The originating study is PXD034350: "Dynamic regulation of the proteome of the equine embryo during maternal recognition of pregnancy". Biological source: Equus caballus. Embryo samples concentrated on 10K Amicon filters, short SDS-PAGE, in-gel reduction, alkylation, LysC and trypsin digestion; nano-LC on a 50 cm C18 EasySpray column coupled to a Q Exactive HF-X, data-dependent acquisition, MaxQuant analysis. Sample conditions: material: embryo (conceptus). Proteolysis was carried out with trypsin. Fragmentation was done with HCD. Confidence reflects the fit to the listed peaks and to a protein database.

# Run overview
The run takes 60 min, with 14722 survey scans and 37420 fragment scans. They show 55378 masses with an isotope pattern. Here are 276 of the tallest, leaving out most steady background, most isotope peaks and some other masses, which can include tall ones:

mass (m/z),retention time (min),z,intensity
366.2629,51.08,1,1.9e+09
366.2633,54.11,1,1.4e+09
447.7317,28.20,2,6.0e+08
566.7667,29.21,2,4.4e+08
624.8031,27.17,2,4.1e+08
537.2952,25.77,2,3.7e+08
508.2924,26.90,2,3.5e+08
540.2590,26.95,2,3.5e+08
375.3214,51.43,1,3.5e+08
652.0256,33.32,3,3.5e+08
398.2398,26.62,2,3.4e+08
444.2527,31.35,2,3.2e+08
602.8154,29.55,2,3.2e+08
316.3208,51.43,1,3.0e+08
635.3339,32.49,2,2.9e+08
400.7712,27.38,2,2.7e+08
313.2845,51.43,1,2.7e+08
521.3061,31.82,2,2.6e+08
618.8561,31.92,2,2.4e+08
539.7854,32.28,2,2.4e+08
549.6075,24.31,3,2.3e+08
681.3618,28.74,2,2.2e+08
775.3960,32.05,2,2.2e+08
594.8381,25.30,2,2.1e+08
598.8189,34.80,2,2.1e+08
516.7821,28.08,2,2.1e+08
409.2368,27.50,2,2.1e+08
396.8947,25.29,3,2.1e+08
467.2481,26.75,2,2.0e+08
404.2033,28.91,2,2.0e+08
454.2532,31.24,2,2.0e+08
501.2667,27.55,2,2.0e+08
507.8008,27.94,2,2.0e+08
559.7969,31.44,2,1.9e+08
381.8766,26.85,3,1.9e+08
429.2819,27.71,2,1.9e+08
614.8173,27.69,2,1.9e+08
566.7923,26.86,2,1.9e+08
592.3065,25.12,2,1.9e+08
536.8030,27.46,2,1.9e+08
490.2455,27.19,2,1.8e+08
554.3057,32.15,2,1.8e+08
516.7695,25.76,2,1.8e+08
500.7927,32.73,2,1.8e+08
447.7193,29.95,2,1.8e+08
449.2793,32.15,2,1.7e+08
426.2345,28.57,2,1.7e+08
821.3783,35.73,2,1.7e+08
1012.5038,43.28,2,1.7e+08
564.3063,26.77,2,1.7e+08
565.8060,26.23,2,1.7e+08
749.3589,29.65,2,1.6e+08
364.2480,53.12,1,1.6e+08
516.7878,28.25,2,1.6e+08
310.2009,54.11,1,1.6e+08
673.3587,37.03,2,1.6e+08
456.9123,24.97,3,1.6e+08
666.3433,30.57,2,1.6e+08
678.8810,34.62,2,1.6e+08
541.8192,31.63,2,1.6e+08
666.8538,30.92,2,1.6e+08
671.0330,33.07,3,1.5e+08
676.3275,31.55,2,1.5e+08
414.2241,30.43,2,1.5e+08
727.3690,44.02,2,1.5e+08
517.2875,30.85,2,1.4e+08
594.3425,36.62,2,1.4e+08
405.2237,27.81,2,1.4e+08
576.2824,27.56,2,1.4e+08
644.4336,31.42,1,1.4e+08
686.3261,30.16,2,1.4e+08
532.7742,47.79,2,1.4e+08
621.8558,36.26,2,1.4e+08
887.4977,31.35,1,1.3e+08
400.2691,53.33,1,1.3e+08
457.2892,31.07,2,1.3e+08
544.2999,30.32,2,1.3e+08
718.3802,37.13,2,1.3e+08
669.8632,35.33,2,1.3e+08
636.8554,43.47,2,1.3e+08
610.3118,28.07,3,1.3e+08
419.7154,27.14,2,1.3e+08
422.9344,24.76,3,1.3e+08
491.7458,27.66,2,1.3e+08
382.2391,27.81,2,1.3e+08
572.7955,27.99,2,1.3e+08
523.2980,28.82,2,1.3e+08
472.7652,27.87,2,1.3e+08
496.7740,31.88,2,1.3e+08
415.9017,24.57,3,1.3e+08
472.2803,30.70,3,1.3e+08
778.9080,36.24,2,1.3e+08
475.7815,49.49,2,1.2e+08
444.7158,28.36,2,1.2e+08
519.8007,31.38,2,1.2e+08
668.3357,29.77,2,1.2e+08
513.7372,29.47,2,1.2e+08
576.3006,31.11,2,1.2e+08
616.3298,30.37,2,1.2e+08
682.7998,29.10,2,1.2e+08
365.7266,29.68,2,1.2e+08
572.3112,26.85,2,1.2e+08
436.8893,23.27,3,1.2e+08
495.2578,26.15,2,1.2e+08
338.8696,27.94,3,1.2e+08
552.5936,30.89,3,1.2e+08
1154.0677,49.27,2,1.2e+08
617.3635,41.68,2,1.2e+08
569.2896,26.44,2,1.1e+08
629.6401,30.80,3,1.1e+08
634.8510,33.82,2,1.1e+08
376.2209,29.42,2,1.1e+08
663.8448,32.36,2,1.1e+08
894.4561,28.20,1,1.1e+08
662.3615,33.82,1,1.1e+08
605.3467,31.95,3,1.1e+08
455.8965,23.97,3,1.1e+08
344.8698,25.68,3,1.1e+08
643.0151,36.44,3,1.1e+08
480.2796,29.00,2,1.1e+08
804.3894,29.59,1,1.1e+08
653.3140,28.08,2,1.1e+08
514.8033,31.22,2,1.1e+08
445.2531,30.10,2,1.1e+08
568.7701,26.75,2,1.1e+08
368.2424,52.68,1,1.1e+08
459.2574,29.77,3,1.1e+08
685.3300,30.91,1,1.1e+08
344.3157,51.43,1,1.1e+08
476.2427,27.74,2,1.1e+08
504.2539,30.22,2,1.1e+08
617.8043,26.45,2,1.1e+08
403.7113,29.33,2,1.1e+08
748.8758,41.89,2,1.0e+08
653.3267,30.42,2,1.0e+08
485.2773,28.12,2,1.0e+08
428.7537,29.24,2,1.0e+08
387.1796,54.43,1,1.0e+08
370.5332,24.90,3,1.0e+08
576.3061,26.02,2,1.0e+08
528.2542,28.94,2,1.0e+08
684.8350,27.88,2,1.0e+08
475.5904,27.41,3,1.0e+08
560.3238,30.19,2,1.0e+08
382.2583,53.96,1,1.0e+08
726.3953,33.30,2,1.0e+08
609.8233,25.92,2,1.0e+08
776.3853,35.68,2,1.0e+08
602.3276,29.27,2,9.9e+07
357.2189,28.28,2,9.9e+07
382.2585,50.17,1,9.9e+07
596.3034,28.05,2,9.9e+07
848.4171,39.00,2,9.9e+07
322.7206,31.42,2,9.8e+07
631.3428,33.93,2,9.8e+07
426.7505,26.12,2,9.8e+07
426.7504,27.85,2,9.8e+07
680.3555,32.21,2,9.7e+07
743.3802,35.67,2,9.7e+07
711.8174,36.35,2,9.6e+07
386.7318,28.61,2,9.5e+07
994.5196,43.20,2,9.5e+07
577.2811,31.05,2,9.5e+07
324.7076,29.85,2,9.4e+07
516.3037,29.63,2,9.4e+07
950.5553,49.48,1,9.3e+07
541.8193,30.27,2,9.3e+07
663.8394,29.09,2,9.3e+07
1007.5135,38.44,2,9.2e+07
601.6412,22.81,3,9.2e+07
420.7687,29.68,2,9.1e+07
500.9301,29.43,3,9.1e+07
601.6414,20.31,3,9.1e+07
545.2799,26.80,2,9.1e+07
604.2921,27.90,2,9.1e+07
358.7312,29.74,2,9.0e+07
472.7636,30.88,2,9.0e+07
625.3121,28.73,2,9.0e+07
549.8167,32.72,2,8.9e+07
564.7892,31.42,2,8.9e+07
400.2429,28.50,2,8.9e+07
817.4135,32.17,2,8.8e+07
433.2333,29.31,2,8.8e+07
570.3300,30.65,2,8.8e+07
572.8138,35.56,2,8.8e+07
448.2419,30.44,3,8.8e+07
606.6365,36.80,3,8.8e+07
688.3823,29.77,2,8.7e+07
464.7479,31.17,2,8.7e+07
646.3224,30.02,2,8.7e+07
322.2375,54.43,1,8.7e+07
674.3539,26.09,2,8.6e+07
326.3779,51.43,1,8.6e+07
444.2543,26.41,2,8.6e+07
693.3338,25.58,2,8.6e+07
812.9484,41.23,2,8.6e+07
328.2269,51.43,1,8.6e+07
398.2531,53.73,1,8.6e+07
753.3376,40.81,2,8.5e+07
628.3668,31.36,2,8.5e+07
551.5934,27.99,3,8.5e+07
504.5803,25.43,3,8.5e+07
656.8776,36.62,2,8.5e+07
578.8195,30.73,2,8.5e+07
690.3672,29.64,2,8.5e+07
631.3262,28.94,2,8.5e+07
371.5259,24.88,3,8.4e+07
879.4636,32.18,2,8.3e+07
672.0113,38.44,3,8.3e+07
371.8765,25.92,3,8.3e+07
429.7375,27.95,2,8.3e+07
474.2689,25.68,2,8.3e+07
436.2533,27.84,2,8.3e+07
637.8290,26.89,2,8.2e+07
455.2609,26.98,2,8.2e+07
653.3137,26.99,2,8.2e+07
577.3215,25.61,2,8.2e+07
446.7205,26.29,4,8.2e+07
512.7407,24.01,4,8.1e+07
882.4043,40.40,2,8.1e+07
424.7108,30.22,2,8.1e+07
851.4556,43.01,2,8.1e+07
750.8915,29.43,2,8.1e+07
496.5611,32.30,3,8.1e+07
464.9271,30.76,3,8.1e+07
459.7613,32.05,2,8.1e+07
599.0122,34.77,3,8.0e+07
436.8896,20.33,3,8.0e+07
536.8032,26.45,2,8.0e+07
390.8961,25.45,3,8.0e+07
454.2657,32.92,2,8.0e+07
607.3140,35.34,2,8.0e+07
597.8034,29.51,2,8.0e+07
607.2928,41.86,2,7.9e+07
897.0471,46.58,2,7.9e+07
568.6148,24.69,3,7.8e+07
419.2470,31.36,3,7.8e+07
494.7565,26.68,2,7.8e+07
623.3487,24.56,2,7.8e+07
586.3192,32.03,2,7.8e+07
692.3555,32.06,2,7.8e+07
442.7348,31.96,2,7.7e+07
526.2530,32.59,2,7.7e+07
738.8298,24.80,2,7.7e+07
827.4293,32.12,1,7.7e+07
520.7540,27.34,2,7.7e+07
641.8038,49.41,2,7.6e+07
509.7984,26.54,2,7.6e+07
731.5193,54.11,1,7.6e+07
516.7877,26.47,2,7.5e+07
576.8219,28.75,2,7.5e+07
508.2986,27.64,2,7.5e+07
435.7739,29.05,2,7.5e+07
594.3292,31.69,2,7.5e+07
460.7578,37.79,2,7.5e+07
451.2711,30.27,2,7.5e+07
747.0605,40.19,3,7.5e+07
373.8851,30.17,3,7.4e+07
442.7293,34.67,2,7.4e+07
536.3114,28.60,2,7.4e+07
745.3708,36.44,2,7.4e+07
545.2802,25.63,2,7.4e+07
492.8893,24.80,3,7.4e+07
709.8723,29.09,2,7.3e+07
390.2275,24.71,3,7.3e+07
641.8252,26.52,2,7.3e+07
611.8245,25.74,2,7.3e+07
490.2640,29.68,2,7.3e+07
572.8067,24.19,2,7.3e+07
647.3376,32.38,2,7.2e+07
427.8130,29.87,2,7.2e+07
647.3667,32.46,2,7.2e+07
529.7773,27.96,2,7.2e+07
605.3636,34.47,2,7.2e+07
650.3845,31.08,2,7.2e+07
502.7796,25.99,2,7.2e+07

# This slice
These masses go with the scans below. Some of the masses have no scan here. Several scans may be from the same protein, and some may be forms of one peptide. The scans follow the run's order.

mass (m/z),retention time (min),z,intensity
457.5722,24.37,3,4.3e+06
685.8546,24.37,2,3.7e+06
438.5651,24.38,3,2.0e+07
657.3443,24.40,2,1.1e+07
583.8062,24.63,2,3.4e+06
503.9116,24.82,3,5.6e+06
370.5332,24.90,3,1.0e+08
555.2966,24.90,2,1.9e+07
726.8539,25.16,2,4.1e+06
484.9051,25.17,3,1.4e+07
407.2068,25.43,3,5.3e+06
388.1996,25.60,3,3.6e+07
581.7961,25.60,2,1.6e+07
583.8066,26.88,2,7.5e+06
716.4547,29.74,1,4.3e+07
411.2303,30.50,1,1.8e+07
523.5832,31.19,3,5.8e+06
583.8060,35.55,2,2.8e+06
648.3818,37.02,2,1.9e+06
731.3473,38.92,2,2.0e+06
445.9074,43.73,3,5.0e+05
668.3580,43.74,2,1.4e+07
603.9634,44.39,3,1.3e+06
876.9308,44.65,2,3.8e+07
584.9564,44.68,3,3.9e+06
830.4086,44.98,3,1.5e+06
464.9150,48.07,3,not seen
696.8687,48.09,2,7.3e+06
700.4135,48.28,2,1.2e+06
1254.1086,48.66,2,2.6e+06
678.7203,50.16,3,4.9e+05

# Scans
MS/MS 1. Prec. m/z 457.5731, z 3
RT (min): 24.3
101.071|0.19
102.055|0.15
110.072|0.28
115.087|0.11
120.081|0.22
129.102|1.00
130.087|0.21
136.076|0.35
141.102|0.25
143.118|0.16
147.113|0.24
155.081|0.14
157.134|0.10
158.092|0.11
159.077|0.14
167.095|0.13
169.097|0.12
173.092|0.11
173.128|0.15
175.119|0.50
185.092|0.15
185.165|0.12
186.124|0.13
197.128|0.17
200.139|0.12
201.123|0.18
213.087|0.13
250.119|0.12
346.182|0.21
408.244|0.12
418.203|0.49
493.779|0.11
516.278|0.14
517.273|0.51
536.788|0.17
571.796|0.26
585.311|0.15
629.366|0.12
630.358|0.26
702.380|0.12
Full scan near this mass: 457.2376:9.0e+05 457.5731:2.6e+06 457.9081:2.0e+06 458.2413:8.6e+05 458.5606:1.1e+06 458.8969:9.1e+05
Assigned peaks:
m/z 101.071: imm. Q
m/z 102.055: imm. E
m/z 158.092: y1-NH3
m/z 175.119: y1
m/z 418.203: y3
m/z 516.278: y8^2
m/z 517.273: y4
m/z 571.796: y9-NH3^2
m/z 630.358: y5
Possible identities:
* NPQTD(+57.02)KLVNER (prob. 40%)
* NPQTDK(+57.02)LVNER (prob. 40%)
* (+57.02)-NPQTDKLVNER (prob. 10%)
Protein: Sodium/potassium-transporting ATPase subunit alpha-1 (ATP1A1, P18907)

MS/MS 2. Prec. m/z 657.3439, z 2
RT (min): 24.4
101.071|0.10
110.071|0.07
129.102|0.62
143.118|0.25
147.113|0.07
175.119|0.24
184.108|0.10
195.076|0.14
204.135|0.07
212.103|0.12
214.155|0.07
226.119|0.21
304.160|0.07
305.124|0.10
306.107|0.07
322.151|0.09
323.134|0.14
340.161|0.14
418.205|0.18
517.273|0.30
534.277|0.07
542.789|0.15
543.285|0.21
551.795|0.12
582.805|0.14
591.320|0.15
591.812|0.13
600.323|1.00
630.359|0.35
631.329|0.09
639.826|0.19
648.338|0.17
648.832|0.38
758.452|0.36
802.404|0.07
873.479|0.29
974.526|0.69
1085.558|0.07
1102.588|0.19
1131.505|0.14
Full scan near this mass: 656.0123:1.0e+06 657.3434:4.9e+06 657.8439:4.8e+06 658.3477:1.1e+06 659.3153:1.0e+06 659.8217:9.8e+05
Assigned peaks:
m/z 101.071: imm. Q
m/z 175.119: y1
m/z 184.108: a2
m/z 195.076: b2-NH3
m/z 212.103: b2
m/z 226.119: internal PQ
m/z 304.160: y2
m/z 322.151: b3-H2O
m/z 323.134: b3-NH3
m/z 340.161: b3
m/z 418.205: y3
m/z 517.273: y4
m/z 542.789: y9-H2O^2
m/z 543.285: y9-NH3^2
m/z 551.795: y9^2
m/z 591.320: y10-H2O^2
m/z 591.812: y10-NH3^2
m/z 600.323: y10^2
m/z 630.359: y5
m/z 648.338: parent-H2O^2
m/z 648.832: parent-NH3^2
m/z 758.452: y6
m/z 873.479: y7
m/z 974.526: y8
m/z 1085.558: y9-NH3
m/z 1102.588: y9
Possible identities:
* NPQTDKLVNER (prob. 99%)
Protein: Sodium/potassium-transporting ATPase subunit alpha-1 (ATP1A1, P18907)

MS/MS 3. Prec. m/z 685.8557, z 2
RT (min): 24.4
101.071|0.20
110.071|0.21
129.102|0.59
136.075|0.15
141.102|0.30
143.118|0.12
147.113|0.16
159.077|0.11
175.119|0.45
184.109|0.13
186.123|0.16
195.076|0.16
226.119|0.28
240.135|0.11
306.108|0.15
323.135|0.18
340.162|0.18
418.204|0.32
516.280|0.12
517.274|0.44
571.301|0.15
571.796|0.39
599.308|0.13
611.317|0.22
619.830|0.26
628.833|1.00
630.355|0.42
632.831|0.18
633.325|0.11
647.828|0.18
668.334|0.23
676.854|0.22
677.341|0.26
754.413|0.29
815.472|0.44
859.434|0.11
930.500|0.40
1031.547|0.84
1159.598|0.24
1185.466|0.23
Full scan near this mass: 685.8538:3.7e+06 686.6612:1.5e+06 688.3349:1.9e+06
Against scan 2, the neutral mass is about 57.02 Da heavier. Recurring here: scan 2's b3, y1, y3, y4 and y5. Moved by the same mass, divided by the ion's charge: scan 2's y6 to 815.472, y7 to 930.500, y8 to 1031.547, y9 to 1159.598, y10^2 to 628.833.
Assigned peaks:
m/z 101.071: imm. Q
m/z 175.119: y1
m/z 184.109: a2
m/z 195.076: b2-NH3
m/z 226.119: internal PQ
m/z 323.135: b3-NH3
m/z 340.162: b3
m/z 418.204: y3
m/z 516.280: y8^2
m/z 517.274: y4
m/z 571.301: y9-H2O^2
m/z 571.796: y9-NH3^2
m/z 619.830: y10-H2O^2
m/z 628.833: y10^2
m/z 630.355: y5
m/z 676.854: parent-H2O^2
m/z 677.341: parent-NH3^2
m/z 815.472: y6
m/z 930.500: y7
m/z 1031.547: y8
m/z 1159.598: y9
Possible identities:
* NPQTDK(+57.02)LVNER (prob. 75%)
Protein: Sodium/potassium-transporting ATPase subunit alpha-1 (ATP1A1, P18907), if the peptide is right

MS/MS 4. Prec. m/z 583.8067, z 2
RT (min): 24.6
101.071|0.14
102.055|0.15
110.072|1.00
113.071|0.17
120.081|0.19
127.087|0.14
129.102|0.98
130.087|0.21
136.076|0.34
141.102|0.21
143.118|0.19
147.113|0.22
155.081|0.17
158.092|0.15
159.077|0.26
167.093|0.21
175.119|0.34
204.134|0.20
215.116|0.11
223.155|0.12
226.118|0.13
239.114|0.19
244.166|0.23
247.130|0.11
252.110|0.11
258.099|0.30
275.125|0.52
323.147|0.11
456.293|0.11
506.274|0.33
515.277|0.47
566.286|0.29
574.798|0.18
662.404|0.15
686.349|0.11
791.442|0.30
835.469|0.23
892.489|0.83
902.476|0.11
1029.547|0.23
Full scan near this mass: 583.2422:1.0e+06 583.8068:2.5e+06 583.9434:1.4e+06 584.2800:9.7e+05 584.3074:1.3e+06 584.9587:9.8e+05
Assigned peaks:
m/z 110.072: imm. H
m/z 120.081: imm. F
m/z 158.092: y1-NH3
m/z 175.119: y1
m/z 239.114: internal HT
m/z 247.130: a2
m/z 275.125: b2
m/z 506.274: y8-H2O^2
m/z 515.277: y8^2
m/z 574.798: parent-H2O^2
m/z 791.442: y6
m/z 892.489: y7
m/z 1029.547: y8
Possible identities:
* HHTE(+57.02)IVFAR (prob. 40%)
Protein: Sodium/potassium-transporting ATPase subunit alpha-1 (ATP1A1, P18907), if the peptide is right

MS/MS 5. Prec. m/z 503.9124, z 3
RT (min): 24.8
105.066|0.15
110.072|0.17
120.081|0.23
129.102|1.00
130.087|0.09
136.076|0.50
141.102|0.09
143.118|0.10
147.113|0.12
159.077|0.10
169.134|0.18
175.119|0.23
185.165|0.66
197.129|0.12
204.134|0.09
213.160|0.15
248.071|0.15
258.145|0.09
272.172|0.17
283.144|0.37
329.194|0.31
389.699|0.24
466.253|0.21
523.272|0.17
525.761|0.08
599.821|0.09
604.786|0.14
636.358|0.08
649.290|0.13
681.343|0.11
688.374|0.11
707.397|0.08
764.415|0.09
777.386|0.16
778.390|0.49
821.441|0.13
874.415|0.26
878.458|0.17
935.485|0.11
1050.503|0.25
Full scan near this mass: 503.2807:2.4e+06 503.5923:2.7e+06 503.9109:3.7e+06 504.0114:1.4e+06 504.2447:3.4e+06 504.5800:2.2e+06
Assigned peaks:
m/z 110.072: imm. H
m/z 175.119: y1
m/z 185.165: a2
m/z 213.160: b2
m/z 272.172: y2
m/z 466.253: y3
m/z 523.272: y4
m/z 525.761: y11^2
m/z 636.358: y5
m/z 649.290: y13^2
m/z 707.397: y6
m/z 764.415: y7
m/z 821.441: y8
m/z 878.458: y9
m/z 935.485: y10
m/z 1050.503: y11
Possible identities:
* VISC(+57.02)DGGGGALGH(+57.02)PR (prob. 75%)
Protein: NADH dehydrogenase [ubiquinone] iron-sulfur protein 6, mitochondrial (NDUFS6, F6XVS1), if the peptide is right

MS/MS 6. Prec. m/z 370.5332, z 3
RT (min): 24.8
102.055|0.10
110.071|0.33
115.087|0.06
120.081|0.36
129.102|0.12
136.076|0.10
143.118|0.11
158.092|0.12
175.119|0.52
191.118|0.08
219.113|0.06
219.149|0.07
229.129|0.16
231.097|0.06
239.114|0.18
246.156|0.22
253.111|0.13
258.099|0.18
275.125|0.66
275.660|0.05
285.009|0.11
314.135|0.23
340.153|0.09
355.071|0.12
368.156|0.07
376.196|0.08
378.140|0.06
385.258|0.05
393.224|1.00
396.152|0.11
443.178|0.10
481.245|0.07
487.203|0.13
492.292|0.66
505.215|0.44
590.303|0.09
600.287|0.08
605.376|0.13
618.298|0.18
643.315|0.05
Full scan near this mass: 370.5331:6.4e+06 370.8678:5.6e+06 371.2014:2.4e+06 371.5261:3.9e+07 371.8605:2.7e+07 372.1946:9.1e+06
Assigned peaks:
m/z 102.055: imm. E
m/z 110.071: imm. H
m/z 120.081: imm. F
m/z 158.092: y1-NH3
m/z 175.119: y1
m/z 191.118: internal FA-CO
m/z 219.113: internal FA
m/z 229.129: y2-NH3
m/z 231.097: internal TE
m/z 239.114: internal HT
m/z 246.156: y2
m/z 253.111: b4^2
m/z 275.125: b2
m/z 368.156: internal HTE
m/z 376.196: y3-NH3
m/z 393.224: y3
m/z 487.203: b4-H2O
m/z 492.292: y4
m/z 505.215: b4
m/z 590.303: a5
m/z 600.287: b5-H2O
m/z 605.376: y5
m/z 618.298: b5
Possible identities:
* HHTEIVFAR (prob. 99%)
Protein: Sodium/potassium-transporting ATPase subunit alpha-1 (ATP1A1, P18907)

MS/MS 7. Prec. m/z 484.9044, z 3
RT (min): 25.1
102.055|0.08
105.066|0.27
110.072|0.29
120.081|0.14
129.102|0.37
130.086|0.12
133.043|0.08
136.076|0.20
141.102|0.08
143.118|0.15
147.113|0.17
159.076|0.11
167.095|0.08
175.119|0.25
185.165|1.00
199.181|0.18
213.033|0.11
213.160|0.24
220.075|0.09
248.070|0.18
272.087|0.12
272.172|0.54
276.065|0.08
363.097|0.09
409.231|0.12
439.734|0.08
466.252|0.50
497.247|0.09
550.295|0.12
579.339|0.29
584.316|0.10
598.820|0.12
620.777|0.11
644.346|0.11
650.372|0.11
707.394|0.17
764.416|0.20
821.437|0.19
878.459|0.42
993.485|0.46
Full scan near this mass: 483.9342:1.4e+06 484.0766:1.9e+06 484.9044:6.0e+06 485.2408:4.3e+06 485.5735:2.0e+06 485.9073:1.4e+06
Assigned peaks:
m/z 110.072: imm. H
m/z 133.043: imm. C(cam)
m/z 175.119: y1
m/z 185.165: a2
m/z 213.160: b2
m/z 220.075: internal SC(+57.02)-CO
m/z 248.070: internal SC(+57.02)
m/z 272.172: y2
m/z 276.065: internal C(+57.02)D
m/z 363.097: internal SC(+57.02)D
m/z 409.231: y3
m/z 439.734: y10^2
m/z 466.252: y4
m/z 497.247: y11^2
m/z 579.339: y5
m/z 620.777: y13^2
m/z 650.372: y6
m/z 707.394: y7
m/z 764.416: y8
m/z 821.437: y9
m/z 878.459: y10
m/z 993.485: y11
Possible identities:
* VISC(+57.02)DGGGGALGHPR (prob. 99%)
Protein: NADH dehydrogenase [ubiquinone] iron-sulfur protein 6, mitochondrial (NDUFS6, F6XVS1)

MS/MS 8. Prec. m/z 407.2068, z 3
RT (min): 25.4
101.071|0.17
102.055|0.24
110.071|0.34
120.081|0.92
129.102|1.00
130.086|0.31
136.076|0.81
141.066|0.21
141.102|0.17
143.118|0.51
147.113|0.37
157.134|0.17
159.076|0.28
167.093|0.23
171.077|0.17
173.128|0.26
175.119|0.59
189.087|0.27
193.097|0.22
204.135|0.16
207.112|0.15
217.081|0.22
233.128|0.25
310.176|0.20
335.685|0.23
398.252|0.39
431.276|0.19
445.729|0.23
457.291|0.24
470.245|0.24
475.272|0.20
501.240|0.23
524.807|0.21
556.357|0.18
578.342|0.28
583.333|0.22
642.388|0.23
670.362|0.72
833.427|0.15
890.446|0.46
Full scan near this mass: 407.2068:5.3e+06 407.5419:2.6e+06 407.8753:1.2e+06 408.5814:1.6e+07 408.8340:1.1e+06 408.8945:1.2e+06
Assigned peaks:
m/z 102.055: imm. E
m/z 110.071: imm. H
m/z 136.076: imm. Y
m/z 173.128: a2
m/z 175.119: y1
m/z 335.685: y5^2
m/z 445.729: y7^2
m/z 470.245: y3
m/z 501.240: y8-H2O^2
m/z 583.333: y4
m/z 670.362: y5
m/z 833.427: y6
m/z 890.446: y7
Possible identities:
* LSEGYSIH(+57.02)TR (prob. 75%)
Protein: Proteasome subunit beta type-1 (PSMB1, F6YYB1), if the peptide is right

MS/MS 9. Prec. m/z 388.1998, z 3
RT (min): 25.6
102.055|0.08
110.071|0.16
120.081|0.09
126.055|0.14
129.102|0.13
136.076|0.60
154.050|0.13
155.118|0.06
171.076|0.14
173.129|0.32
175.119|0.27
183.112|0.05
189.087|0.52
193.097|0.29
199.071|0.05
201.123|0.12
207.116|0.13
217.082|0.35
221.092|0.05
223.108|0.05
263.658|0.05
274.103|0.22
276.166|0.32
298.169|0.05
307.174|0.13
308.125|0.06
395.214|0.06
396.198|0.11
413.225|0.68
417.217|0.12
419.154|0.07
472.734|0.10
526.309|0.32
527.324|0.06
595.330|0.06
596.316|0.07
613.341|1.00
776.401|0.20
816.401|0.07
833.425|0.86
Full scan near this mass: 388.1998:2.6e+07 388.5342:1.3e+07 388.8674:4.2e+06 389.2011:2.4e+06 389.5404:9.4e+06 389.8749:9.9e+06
Assigned peaks:
m/z 102.055: imm. E
m/z 110.071: imm. H
m/z 136.076: imm. Y
m/z 173.129: a2
m/z 175.119: y1
m/z 183.112: b2-H2O
m/z 189.087: internal SE-CO
m/z 193.097: internal GY-CO
m/z 199.071: internal SE-H2O
m/z 201.123: b2
m/z 207.116: y3^2
m/z 217.082: internal SE
m/z 221.092: internal GY
m/z 263.658: y4^2
m/z 274.103: internal SEG
m/z 276.166: y2
m/z 298.169: y5-H2O^2
m/z 307.174: y5^2
m/z 308.125: internal GYS
m/z 395.214: y3-H2O
m/z 396.198: y3-NH3
m/z 413.225: y3
m/z 417.217: y7^2
m/z 472.734: y8-H2O^2
m/z 526.309: y4
m/z 595.330: y5-H2O
m/z 596.316: y5-NH3
m/z 613.341: y5
m/z 776.401: y6
m/z 816.401: y7-NH3
m/z 833.425: y7
Possible identities:
* LSEGYSIHTR (prob. 99%)
Protein: Proteasome subunit beta type-1 (PSMB1, F6YYB1)

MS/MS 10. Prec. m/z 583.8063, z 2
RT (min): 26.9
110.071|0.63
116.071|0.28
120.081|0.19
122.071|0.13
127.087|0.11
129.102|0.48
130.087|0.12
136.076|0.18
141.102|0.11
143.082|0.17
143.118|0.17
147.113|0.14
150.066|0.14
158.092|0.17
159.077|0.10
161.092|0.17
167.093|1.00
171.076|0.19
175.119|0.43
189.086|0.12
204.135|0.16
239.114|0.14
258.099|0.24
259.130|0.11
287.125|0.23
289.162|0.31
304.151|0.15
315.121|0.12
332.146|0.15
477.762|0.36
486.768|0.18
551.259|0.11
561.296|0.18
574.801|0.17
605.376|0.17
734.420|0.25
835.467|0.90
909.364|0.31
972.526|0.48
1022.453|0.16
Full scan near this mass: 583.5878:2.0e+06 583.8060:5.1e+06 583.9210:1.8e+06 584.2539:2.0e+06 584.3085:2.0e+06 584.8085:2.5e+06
Relative to scan 6, the neutral mass is about 57.02 Da heavier. The peaks in common include that scan's y1 and y5. Shifted by that mass: that scan's b2 to 332.146.
Assigned peaks:
m/z 110.071: imm. H
m/z 120.081: imm. F
m/z 158.092: y1-NH3
m/z 167.093: a1
m/z 175.119: y1
m/z 239.114: internal HT
m/z 304.151: a2
m/z 332.146: b2
m/z 477.762: y8-H2O^2
m/z 486.768: y8^2
m/z 574.801: parent-H2O^2
m/z 605.376: y5
m/z 734.420: y6
m/z 835.467: y7
m/z 972.526: y8
Possible identities:
* H(+57.02)HTEIVFAR (prob. 65%)
* (+57.02)-HHTEIVFAR (prob. 25%)
Protein: Sodium/potassium-transporting ATPase subunit alpha-1 (ATP1A1, P18907)

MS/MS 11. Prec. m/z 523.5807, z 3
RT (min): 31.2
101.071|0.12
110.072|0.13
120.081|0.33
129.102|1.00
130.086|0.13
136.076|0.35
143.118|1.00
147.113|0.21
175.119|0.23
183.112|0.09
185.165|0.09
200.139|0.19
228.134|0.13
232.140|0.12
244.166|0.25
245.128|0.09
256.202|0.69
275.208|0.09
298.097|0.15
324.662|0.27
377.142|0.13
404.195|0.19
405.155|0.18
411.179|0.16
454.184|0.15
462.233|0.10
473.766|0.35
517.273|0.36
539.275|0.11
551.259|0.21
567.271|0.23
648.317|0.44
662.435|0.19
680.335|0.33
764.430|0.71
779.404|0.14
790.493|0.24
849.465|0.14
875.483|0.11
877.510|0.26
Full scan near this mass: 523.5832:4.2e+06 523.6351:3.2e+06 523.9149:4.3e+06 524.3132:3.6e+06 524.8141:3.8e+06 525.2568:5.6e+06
Assigned peaks:
m/z 110.072: imm. H
m/z 120.081: imm. F
m/z 129.102: a2
m/z 130.086: y1-NH3
m/z 147.113: y1
m/z 244.166: y2
m/z 324.662: y5^2
m/z 404.195: y3
m/z 405.155: internal PFC(+57.02)
m/z 411.179: internal C(+57.02)HI
m/z 454.184: b4
m/z 539.275: a5
m/z 551.259: y4
m/z 567.271: b5
m/z 648.317: y5
Possible identities:
* GVC(+57.02)HIPAADPFC(+57.02)PK (prob. 99%)
Protein: S-methyl-5'-thioadenosine phosphorylase (MTAP, F7C819)

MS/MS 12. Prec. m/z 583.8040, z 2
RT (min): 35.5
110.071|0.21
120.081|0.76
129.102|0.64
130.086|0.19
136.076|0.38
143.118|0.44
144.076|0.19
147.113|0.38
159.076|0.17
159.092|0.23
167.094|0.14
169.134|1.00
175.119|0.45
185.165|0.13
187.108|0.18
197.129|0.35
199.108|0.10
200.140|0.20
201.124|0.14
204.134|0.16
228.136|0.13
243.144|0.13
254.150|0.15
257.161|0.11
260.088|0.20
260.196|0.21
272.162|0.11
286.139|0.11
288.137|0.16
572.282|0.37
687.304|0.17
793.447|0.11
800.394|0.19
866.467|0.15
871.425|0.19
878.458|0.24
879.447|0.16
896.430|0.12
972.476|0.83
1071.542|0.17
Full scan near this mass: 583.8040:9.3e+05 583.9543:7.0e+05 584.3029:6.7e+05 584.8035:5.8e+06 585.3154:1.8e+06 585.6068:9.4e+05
Assigned peaks:
m/z 129.102: y1-H2O
m/z 130.086: y1-NH3
m/z 136.076: imm. Y
m/z 147.113: y1
m/z 260.088: b3
m/z 793.447: y7
Possible identities:
* SGDLYILAADK selected as M+1 (prob. 50%)
* SGDGGSLAVYLK (prob. 20%)
Protein: Isoleucine--tRNA ligase, mitochondrial (IARS2, A0A3Q2I7V9), if the peptide is right

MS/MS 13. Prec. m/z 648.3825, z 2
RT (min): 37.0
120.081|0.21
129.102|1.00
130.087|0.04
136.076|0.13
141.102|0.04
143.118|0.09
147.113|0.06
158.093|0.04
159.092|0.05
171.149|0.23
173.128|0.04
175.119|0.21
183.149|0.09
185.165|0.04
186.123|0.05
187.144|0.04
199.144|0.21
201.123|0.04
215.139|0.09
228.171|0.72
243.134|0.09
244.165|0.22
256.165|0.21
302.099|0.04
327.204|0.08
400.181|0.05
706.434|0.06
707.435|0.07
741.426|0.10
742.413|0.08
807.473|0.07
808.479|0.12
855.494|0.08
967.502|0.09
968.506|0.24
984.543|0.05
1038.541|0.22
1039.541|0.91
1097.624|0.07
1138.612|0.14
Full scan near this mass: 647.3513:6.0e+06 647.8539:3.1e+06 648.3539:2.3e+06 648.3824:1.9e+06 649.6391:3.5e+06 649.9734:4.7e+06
Assigned peaks:
m/z 129.102: y1-H2O
m/z 130.087: y1-NH3
m/z 147.113: y1
m/z 171.149: a2
m/z 199.144: b2
m/z 244.165: y2
m/z 742.413: y7
m/z 855.494: y8
m/z 967.502: y9-NH3
m/z 984.543: y9
m/z 1097.624: y10
Possible identities:
* VVLELNADVVPK (prob. 99%)
Protein: Peptidyl-prolyl cis-trans isomerase (PPIF, A0A9L0R960)

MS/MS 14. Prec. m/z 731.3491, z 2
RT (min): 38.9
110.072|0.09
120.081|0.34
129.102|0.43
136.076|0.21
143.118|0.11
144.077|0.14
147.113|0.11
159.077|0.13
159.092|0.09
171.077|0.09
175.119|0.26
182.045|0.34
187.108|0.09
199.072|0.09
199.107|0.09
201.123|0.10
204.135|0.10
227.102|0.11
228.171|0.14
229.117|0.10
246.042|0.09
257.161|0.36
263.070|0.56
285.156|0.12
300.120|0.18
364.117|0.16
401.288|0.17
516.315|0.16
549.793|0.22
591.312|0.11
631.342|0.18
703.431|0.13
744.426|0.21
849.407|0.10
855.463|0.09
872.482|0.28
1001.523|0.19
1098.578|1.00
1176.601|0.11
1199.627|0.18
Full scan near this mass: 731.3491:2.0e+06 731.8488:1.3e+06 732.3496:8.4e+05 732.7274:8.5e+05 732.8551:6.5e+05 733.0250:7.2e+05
Assigned peaks:
m/z 175.119: y1
m/z 199.072: b2-CH4SO
m/z 199.107: internal TP
m/z 201.123: internal LD-CO
m/z 227.102: internal PE
m/z 229.117: internal LD
m/z 263.070: b2
m/z 300.120: b3-CH4SO
m/z 364.117: b3
m/z 401.288: y3
m/z 516.315: y4
m/z 549.793: y9^2
m/z 591.312: y10-H2O^2
m/z 631.342: y5
m/z 744.426: y6
m/z 855.463: y7-NH3
m/z 872.482: y7
m/z 1001.523: y8
m/z 1098.578: y9
m/z 1199.627: y10
Possible identities:
* DM(+15.99)TPEQLDDILR (prob. 99%)
Protein: Sodium/potassium-transporting ATPase subunit alpha-1 (ATP1A1, P18907)

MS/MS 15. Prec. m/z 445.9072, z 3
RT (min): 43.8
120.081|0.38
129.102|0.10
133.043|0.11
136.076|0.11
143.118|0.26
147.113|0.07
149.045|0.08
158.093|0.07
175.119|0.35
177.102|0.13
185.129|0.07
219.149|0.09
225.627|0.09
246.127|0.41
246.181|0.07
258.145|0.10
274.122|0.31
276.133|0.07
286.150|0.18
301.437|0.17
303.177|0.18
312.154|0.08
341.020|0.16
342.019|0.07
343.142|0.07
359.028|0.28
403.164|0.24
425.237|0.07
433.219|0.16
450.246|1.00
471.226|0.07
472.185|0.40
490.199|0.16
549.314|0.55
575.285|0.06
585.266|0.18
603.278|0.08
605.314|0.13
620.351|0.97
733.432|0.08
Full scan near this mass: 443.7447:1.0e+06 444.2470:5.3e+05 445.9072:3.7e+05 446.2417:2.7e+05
Assigned peaks:
m/z 120.081: imm. F
m/z 133.043: a1
m/z 158.093: y1-NH3
m/z 175.119: y1
m/z 185.129: internal IA
m/z 225.627: y3^2
m/z 246.127: a2
m/z 274.122: b2
m/z 276.133: internal FQ
m/z 286.150: y2-NH3
m/z 303.177: y2
m/z 403.164: b3
m/z 433.219: y3-NH3
m/z 450.246: y3
m/z 472.185: b4-H2O
m/z 490.199: b4
m/z 549.314: y4
m/z 575.285: a5
m/z 585.266: b5-H2O
m/z 603.278: b5
m/z 620.351: y5
m/z 733.432: y6
Possible identities:
* C(+57.02)IESLIAVFQR (prob. 99%)
Protein: Protein S100 (S100A11, F7BND9)

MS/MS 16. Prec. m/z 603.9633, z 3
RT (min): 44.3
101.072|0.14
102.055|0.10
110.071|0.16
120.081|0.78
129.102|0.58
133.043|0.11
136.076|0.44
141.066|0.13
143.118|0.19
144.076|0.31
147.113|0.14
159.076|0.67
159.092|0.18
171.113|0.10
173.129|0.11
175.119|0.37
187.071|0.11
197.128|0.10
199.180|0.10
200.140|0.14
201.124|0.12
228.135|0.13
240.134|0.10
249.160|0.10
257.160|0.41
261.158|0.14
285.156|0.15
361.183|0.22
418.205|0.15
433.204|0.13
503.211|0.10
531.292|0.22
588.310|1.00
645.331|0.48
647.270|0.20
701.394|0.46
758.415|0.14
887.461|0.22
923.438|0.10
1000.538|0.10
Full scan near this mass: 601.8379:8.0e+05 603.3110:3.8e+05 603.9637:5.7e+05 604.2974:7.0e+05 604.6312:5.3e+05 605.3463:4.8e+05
Assigned peaks:
m/z 101.072: imm. Q
m/z 102.055: imm. E
m/z 120.081: imm. F
m/z 136.076: imm. Y
m/z 143.118: internal LG-CO
m/z 159.076: a2
m/z 171.113: internal LG
m/z 175.119: y1
m/z 187.071: b2
m/z 228.135: internal LGG
m/z 285.156: internal GGLG
m/z 361.183: y2
m/z 418.205: y3
m/z 531.292: y4
m/z 588.310: y5
m/z 645.331: y6
m/z 758.415: y7
m/z 887.461: y8
m/z 1000.538: y9
Possible identities:
* DAFQNAYLELGGLGE(+57.02)R (prob. 90%)
Protein: Sodium/potassium-transporting ATPase subunit alpha-1 (ATP1A1, P18907)

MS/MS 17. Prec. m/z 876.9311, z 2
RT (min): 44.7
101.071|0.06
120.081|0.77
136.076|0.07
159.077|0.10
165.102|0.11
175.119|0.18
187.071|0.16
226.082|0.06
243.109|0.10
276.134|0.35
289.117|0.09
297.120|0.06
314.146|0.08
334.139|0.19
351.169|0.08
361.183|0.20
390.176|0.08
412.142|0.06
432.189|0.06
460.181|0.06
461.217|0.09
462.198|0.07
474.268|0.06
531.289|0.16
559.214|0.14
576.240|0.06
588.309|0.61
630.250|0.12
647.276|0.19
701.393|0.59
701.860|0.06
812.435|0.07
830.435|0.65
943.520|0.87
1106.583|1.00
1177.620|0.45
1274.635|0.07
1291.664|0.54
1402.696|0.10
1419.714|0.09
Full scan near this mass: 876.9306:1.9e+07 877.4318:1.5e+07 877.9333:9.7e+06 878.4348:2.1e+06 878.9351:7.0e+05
Compared with scan 16, this peptide measures about 57.02 Da lighter. The peaks in common include scan 16's b2 and y1. Shifted by that mass: that scan's y3 to 361.183, y4 to 474.268, y5 to 531.289, y6 to 588.309, y7 to 701.393.
Assigned peaks:
m/z 101.071: imm. Q
m/z 120.081: imm. F
m/z 136.076: imm. Y
m/z 159.077: a2
m/z 175.119: y1
m/z 187.071: b2
m/z 243.109: internal QN
m/z 276.134: internal FQ
m/z 314.146: internal QNA
m/z 334.139: b3
m/z 361.183: y3
m/z 390.176: internal FQN
m/z 461.217: internal AFQN
m/z 462.198: b4
m/z 474.268: y4
m/z 531.289: y5
m/z 559.214: b5-NH3
m/z 576.240: b5
m/z 588.309: y6
m/z 630.250: b6-NH3
m/z 647.276: b6
m/z 701.393: y7
m/z 830.435: y8
m/z 943.520: y9
m/z 1106.583: y10
m/z 1177.620: y11
m/z 1274.635: y12-NH3
m/z 1291.664: y12
m/z 1402.696: y13-NH3
m/z 1419.714: y13
Possible identities:
* DAFQNAYLELGGLGER (prob. 99%)
Protein: Sodium/potassium-transporting ATPase subunit alpha-1 (ATP1A1, P18907)

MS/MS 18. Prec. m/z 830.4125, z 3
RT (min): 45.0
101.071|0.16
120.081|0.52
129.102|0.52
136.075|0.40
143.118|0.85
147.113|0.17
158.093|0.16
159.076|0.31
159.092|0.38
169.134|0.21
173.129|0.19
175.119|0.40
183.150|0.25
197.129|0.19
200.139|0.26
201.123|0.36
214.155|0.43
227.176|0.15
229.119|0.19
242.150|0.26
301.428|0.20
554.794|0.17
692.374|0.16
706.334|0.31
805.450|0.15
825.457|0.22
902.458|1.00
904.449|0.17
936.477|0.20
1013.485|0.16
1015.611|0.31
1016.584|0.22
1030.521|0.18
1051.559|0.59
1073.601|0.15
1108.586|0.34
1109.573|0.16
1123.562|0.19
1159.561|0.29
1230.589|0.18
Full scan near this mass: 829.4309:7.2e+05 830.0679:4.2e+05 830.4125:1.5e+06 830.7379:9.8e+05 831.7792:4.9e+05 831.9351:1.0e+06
Assigned peaks:
m/z 101.071: imm. Q
m/z 120.081: imm. F
m/z 158.093: y1-NH3
m/z 175.119: y1
m/z 201.123: a2
m/z 229.119: b2
m/z 706.334: y6
m/z 902.458: y8
m/z 1013.485: y9-NH3
m/z 1030.521: y9
m/z 1159.561: y10
m/z 1230.589: y11
Possible identities:
* EVNENFAIDLIAEQPVSEVESR selected as M+1 (prob. 85%)
Protein: NADH dehydrogenase [ubiquinone] iron-sulfur protein 6, mitochondrial (NDUFS6, F6XVS1)

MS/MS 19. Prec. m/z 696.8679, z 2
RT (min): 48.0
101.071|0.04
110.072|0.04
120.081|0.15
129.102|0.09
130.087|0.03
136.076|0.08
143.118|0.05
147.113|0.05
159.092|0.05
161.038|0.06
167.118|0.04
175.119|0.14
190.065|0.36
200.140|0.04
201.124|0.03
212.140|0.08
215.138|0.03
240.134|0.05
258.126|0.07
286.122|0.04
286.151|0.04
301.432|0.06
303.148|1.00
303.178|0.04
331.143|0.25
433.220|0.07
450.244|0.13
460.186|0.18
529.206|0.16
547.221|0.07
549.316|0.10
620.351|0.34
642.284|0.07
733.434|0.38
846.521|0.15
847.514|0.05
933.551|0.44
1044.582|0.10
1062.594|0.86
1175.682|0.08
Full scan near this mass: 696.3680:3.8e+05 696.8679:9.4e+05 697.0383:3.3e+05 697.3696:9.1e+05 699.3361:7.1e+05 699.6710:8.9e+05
Against scan 15, this peptide measures about 57.02 Da heavier. The peaks in common include that scan's y1, y2, y3, y4, y5 and y6. Shifted by that mass: that scan's b2 to 331.143, b3 to 460.186, b4 to 547.221.
Assigned peaks:
m/z 101.071: imm. Q
m/z 120.081: imm. F
m/z 175.119: y1
m/z 190.065: a1
m/z 201.124: internal SL
m/z 286.151: y2-NH3
m/z 303.148: a2
m/z 303.178: y2
m/z 331.143: b2
m/z 433.220: y3-NH3
m/z 450.244: y3
m/z 460.186: b3
m/z 529.206: b4-H2O
m/z 547.221: b4
m/z 549.316: y4
m/z 620.351: y5
m/z 733.434: y6
m/z 846.521: y7
m/z 933.551: y8
m/z 1044.582: y9-H2O
m/z 1062.594: y9
m/z 1175.682: y10
Possible identities:
* (+57.02)-C(+57.02)IESLIAVFQR (prob. 75%)
Protein: Protein S100 (S100A11, F7BND9), if the peptide is right

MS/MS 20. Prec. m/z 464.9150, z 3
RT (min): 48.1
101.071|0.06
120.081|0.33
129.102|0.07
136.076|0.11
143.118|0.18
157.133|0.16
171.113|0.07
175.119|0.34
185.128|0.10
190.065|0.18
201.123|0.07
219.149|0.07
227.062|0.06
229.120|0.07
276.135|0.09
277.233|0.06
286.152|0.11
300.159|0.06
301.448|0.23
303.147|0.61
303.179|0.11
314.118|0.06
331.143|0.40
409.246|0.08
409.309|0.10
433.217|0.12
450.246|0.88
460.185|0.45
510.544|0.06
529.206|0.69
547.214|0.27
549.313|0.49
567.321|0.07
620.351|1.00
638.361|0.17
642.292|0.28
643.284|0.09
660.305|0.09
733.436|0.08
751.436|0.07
Compared with scan 15, the neutral mass is about 57.02 Da heavier. Recurring here: scan 15's y1, y2, y3, y4, y5 and y6. Shifted by that mass: scan 15's b2 to 331.143, b3 to 460.185, b4 to 547.214, b5 to 660.305.
Assigned peaks:
m/z 101.071: imm. Q
m/z 120.081: imm. F
m/z 143.118: internal AV-CO
m/z 157.133: internal IA-CO
m/z 171.113: internal AV
m/z 175.119: y1
m/z 185.128: internal IA
m/z 190.065: a1
m/z 201.123: internal SL
m/z 276.135: internal FQ
m/z 286.152: y2-NH3
m/z 303.147: a2
m/z 303.179: y2
m/z 331.143: b2
m/z 433.217: y3-NH3
m/z 450.246: y3
m/z 460.185: b3
m/z 529.206: b4-H2O
m/z 547.214: b4
m/z 549.313: y4
m/z 620.351: y5
m/z 642.292: b5-H2O
m/z 660.305: b5
m/z 733.436: y6
Possible identities:
* (+57.02)-C(+57.02)IESLIAVFQR (prob. 75%)
Protein: Protein S100 (S100A11, F7BND9), if the peptide is right

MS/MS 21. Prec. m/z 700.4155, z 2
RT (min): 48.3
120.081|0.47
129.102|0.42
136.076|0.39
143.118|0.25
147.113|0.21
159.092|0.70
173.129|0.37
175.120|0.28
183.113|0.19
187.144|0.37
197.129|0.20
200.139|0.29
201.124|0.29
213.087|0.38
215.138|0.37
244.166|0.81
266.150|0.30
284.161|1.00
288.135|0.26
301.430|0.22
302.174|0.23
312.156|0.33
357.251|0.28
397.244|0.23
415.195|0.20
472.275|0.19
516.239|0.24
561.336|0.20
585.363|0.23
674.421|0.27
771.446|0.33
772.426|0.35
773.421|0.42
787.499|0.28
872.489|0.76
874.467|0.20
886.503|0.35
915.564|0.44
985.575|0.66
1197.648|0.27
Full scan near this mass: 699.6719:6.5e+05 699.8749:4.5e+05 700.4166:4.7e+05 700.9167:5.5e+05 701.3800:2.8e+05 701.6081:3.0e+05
Assigned peaks:
m/z 129.102: y1-H2O
m/z 147.113: y1
m/z 159.092: imm. W
m/z 173.129: a2
m/z 183.113: b2-H2O
m/z 187.144: internal TL-CO
m/z 197.129: internal TL-H2O
m/z 201.124: b2
m/z 215.138: internal TL
m/z 244.166: y2
m/z 284.161: b3-H2O
m/z 288.135: internal TW
m/z 302.174: b3
m/z 357.251: y3
m/z 397.244: b4-H2O
m/z 472.275: y4
m/z 585.363: y5
m/z 771.446: y6
m/z 872.489: y7
m/z 985.575: y8
Possible identities:
* ISTLLTWLDLPK (prob. 99%)
Protein: Ectonucleotide pyrophosphatase/phosphodiesterase family member 3 (ENPP3, F7CLE3)

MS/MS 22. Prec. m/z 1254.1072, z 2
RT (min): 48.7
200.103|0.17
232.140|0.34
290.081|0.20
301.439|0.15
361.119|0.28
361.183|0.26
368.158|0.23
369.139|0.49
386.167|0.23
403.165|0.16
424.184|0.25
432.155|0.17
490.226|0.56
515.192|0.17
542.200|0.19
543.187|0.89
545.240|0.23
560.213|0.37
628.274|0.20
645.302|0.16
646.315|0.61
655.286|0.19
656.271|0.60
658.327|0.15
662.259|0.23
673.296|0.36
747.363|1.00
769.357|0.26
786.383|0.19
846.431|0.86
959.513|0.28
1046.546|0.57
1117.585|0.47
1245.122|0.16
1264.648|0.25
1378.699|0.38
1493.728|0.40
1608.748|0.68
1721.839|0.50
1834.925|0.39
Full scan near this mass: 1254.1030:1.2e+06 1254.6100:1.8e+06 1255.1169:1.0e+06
Assigned peaks: no assignments
Possible identities: none found

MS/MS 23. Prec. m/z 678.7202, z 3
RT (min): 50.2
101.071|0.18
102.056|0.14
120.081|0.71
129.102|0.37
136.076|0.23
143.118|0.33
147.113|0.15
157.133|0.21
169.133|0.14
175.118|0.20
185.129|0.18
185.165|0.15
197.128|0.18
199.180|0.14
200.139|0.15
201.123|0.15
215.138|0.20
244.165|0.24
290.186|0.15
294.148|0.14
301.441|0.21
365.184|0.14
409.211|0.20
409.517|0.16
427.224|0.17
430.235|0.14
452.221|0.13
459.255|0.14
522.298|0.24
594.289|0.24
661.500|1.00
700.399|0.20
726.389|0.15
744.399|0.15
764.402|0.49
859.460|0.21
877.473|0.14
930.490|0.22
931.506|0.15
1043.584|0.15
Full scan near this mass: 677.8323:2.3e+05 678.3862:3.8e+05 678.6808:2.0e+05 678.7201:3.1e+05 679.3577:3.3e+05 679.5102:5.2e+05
Assigned peaks:
m/z 101.071: imm. Q
m/z 120.081: imm. F
m/z 129.102: y1-H2O
m/z 147.113: y1
m/z 157.133: a2
m/z 185.129: b2
m/z 294.148: y2
m/z 365.184: y3
m/z 430.235: y9-H2O^2
m/z 452.221: y4
m/z 459.255: y5-CH4SO
m/z 594.289: y6
m/z 700.399: y8-CH4SO
m/z 764.402: y8
m/z 859.460: b9
m/z 877.473: y9
m/z 930.490: b10
m/z 1043.584: b11
Possible identities:
* IAAQGFTVAAILLGLAASAM(+15.99)K selected as M+1 (prob. 99%)
Protein: HIG1 domain-containing protein (F6V2I8)

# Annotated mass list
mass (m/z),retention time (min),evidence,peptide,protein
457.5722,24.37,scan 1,NPQTD(+57.02)KLVNER (site uncertain),ATP1A1
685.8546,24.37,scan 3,NPQTDK(+57.02)LVNER (uncertain),"ATP1A1, if the peptide is right"
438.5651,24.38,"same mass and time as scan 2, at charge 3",NPQTDKLVNER,ATP1A1
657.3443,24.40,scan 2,NPQTDKLVNER,ATP1A1
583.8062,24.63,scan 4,HHTE(+57.02)IVFAR (only a guess),"ATP1A1, if the peptide is right"
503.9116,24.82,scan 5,VISC(+57.02)DGGGGALGH(+57.02)PR (uncertain),"NDUFS6, if the peptide is right"
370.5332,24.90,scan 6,HHTEIVFAR,ATP1A1
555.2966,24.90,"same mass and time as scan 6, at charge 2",HHTEIVFAR,ATP1A1
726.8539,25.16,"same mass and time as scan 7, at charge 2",VISC(+57.02)DGGGGALGHPR,NDUFS6
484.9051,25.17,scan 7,VISC(+57.02)DGGGGALGHPR,NDUFS6
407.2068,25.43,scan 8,LSEGYSIH(+57.02)TR (uncertain),"PSMB1, if the peptide is right"
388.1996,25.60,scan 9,LSEGYSIHTR,PSMB1
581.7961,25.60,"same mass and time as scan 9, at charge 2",LSEGYSIHTR,PSMB1
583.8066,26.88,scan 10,H(+57.02)HTEIVFAR (site uncertain),ATP1A1
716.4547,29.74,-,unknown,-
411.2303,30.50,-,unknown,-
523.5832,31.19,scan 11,GVC(+57.02)HIPAADPFC(+57.02)PK,MTAP
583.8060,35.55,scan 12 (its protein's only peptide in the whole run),SGDLYILAADK selected as M+1 (uncertain),"IARS2, if the peptide is right (rests on one peptide)"
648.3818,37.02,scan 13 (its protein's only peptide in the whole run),VVLELNADVVPK,PPIF (rests on one peptide)
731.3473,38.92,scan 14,DM(+15.99)TPEQLDDILR,ATP1A1
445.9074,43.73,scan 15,C(+57.02)IESLIAVFQR,S100A11
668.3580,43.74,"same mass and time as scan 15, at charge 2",C(+57.02)IESLIAVFQR,S100A11
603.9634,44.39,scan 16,DAFQNAYLELGGLGE(+57.02)R,ATP1A1
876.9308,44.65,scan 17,DAFQNAYLELGGLGER,ATP1A1
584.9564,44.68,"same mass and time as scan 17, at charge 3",DAFQNAYLELGGLGER,ATP1A1
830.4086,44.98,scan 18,EVNENFAIDLIAEQPVSEVESR selected as M+1,NDUFS6
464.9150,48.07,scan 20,(+57.02)-C(+57.02)IESLIAVFQR (uncertain),"S100A11, if the peptide is right"
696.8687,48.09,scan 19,(+57.02)-C(+57.02)IESLIAVFQR (uncertain),"S100A11, if the peptide is right"
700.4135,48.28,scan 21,ISTLLTWLDLPK,ENPP3
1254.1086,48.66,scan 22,unknown,-
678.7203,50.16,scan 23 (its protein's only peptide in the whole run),IAAQGFTVAAILLGLAASAM(+15.99)K selected as M+1,HIG1 domain-containing protein (F6V2I8) (rests on one peptide)

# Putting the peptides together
- Scans 1, 2, 6, 10, 14, 16 and 17: 4 peptides of Sodium/potassium-transporting ATPase subunit alpha-1 (ATP1A1, P18907). These scans cover residues 534-549, 670-690 and 836-846 of its 1021 residues. Scans 3 and 4 may belong here too.
- Scans 7 and 18: 2 peptides of NADH dehydrogenase [ubiquinone] iron-sulfur protein 6, mitochondrial (NDUFS6, F6XVS1). These scans cover residues 195-231 of its 257 residues. Scan 5 may belong here too.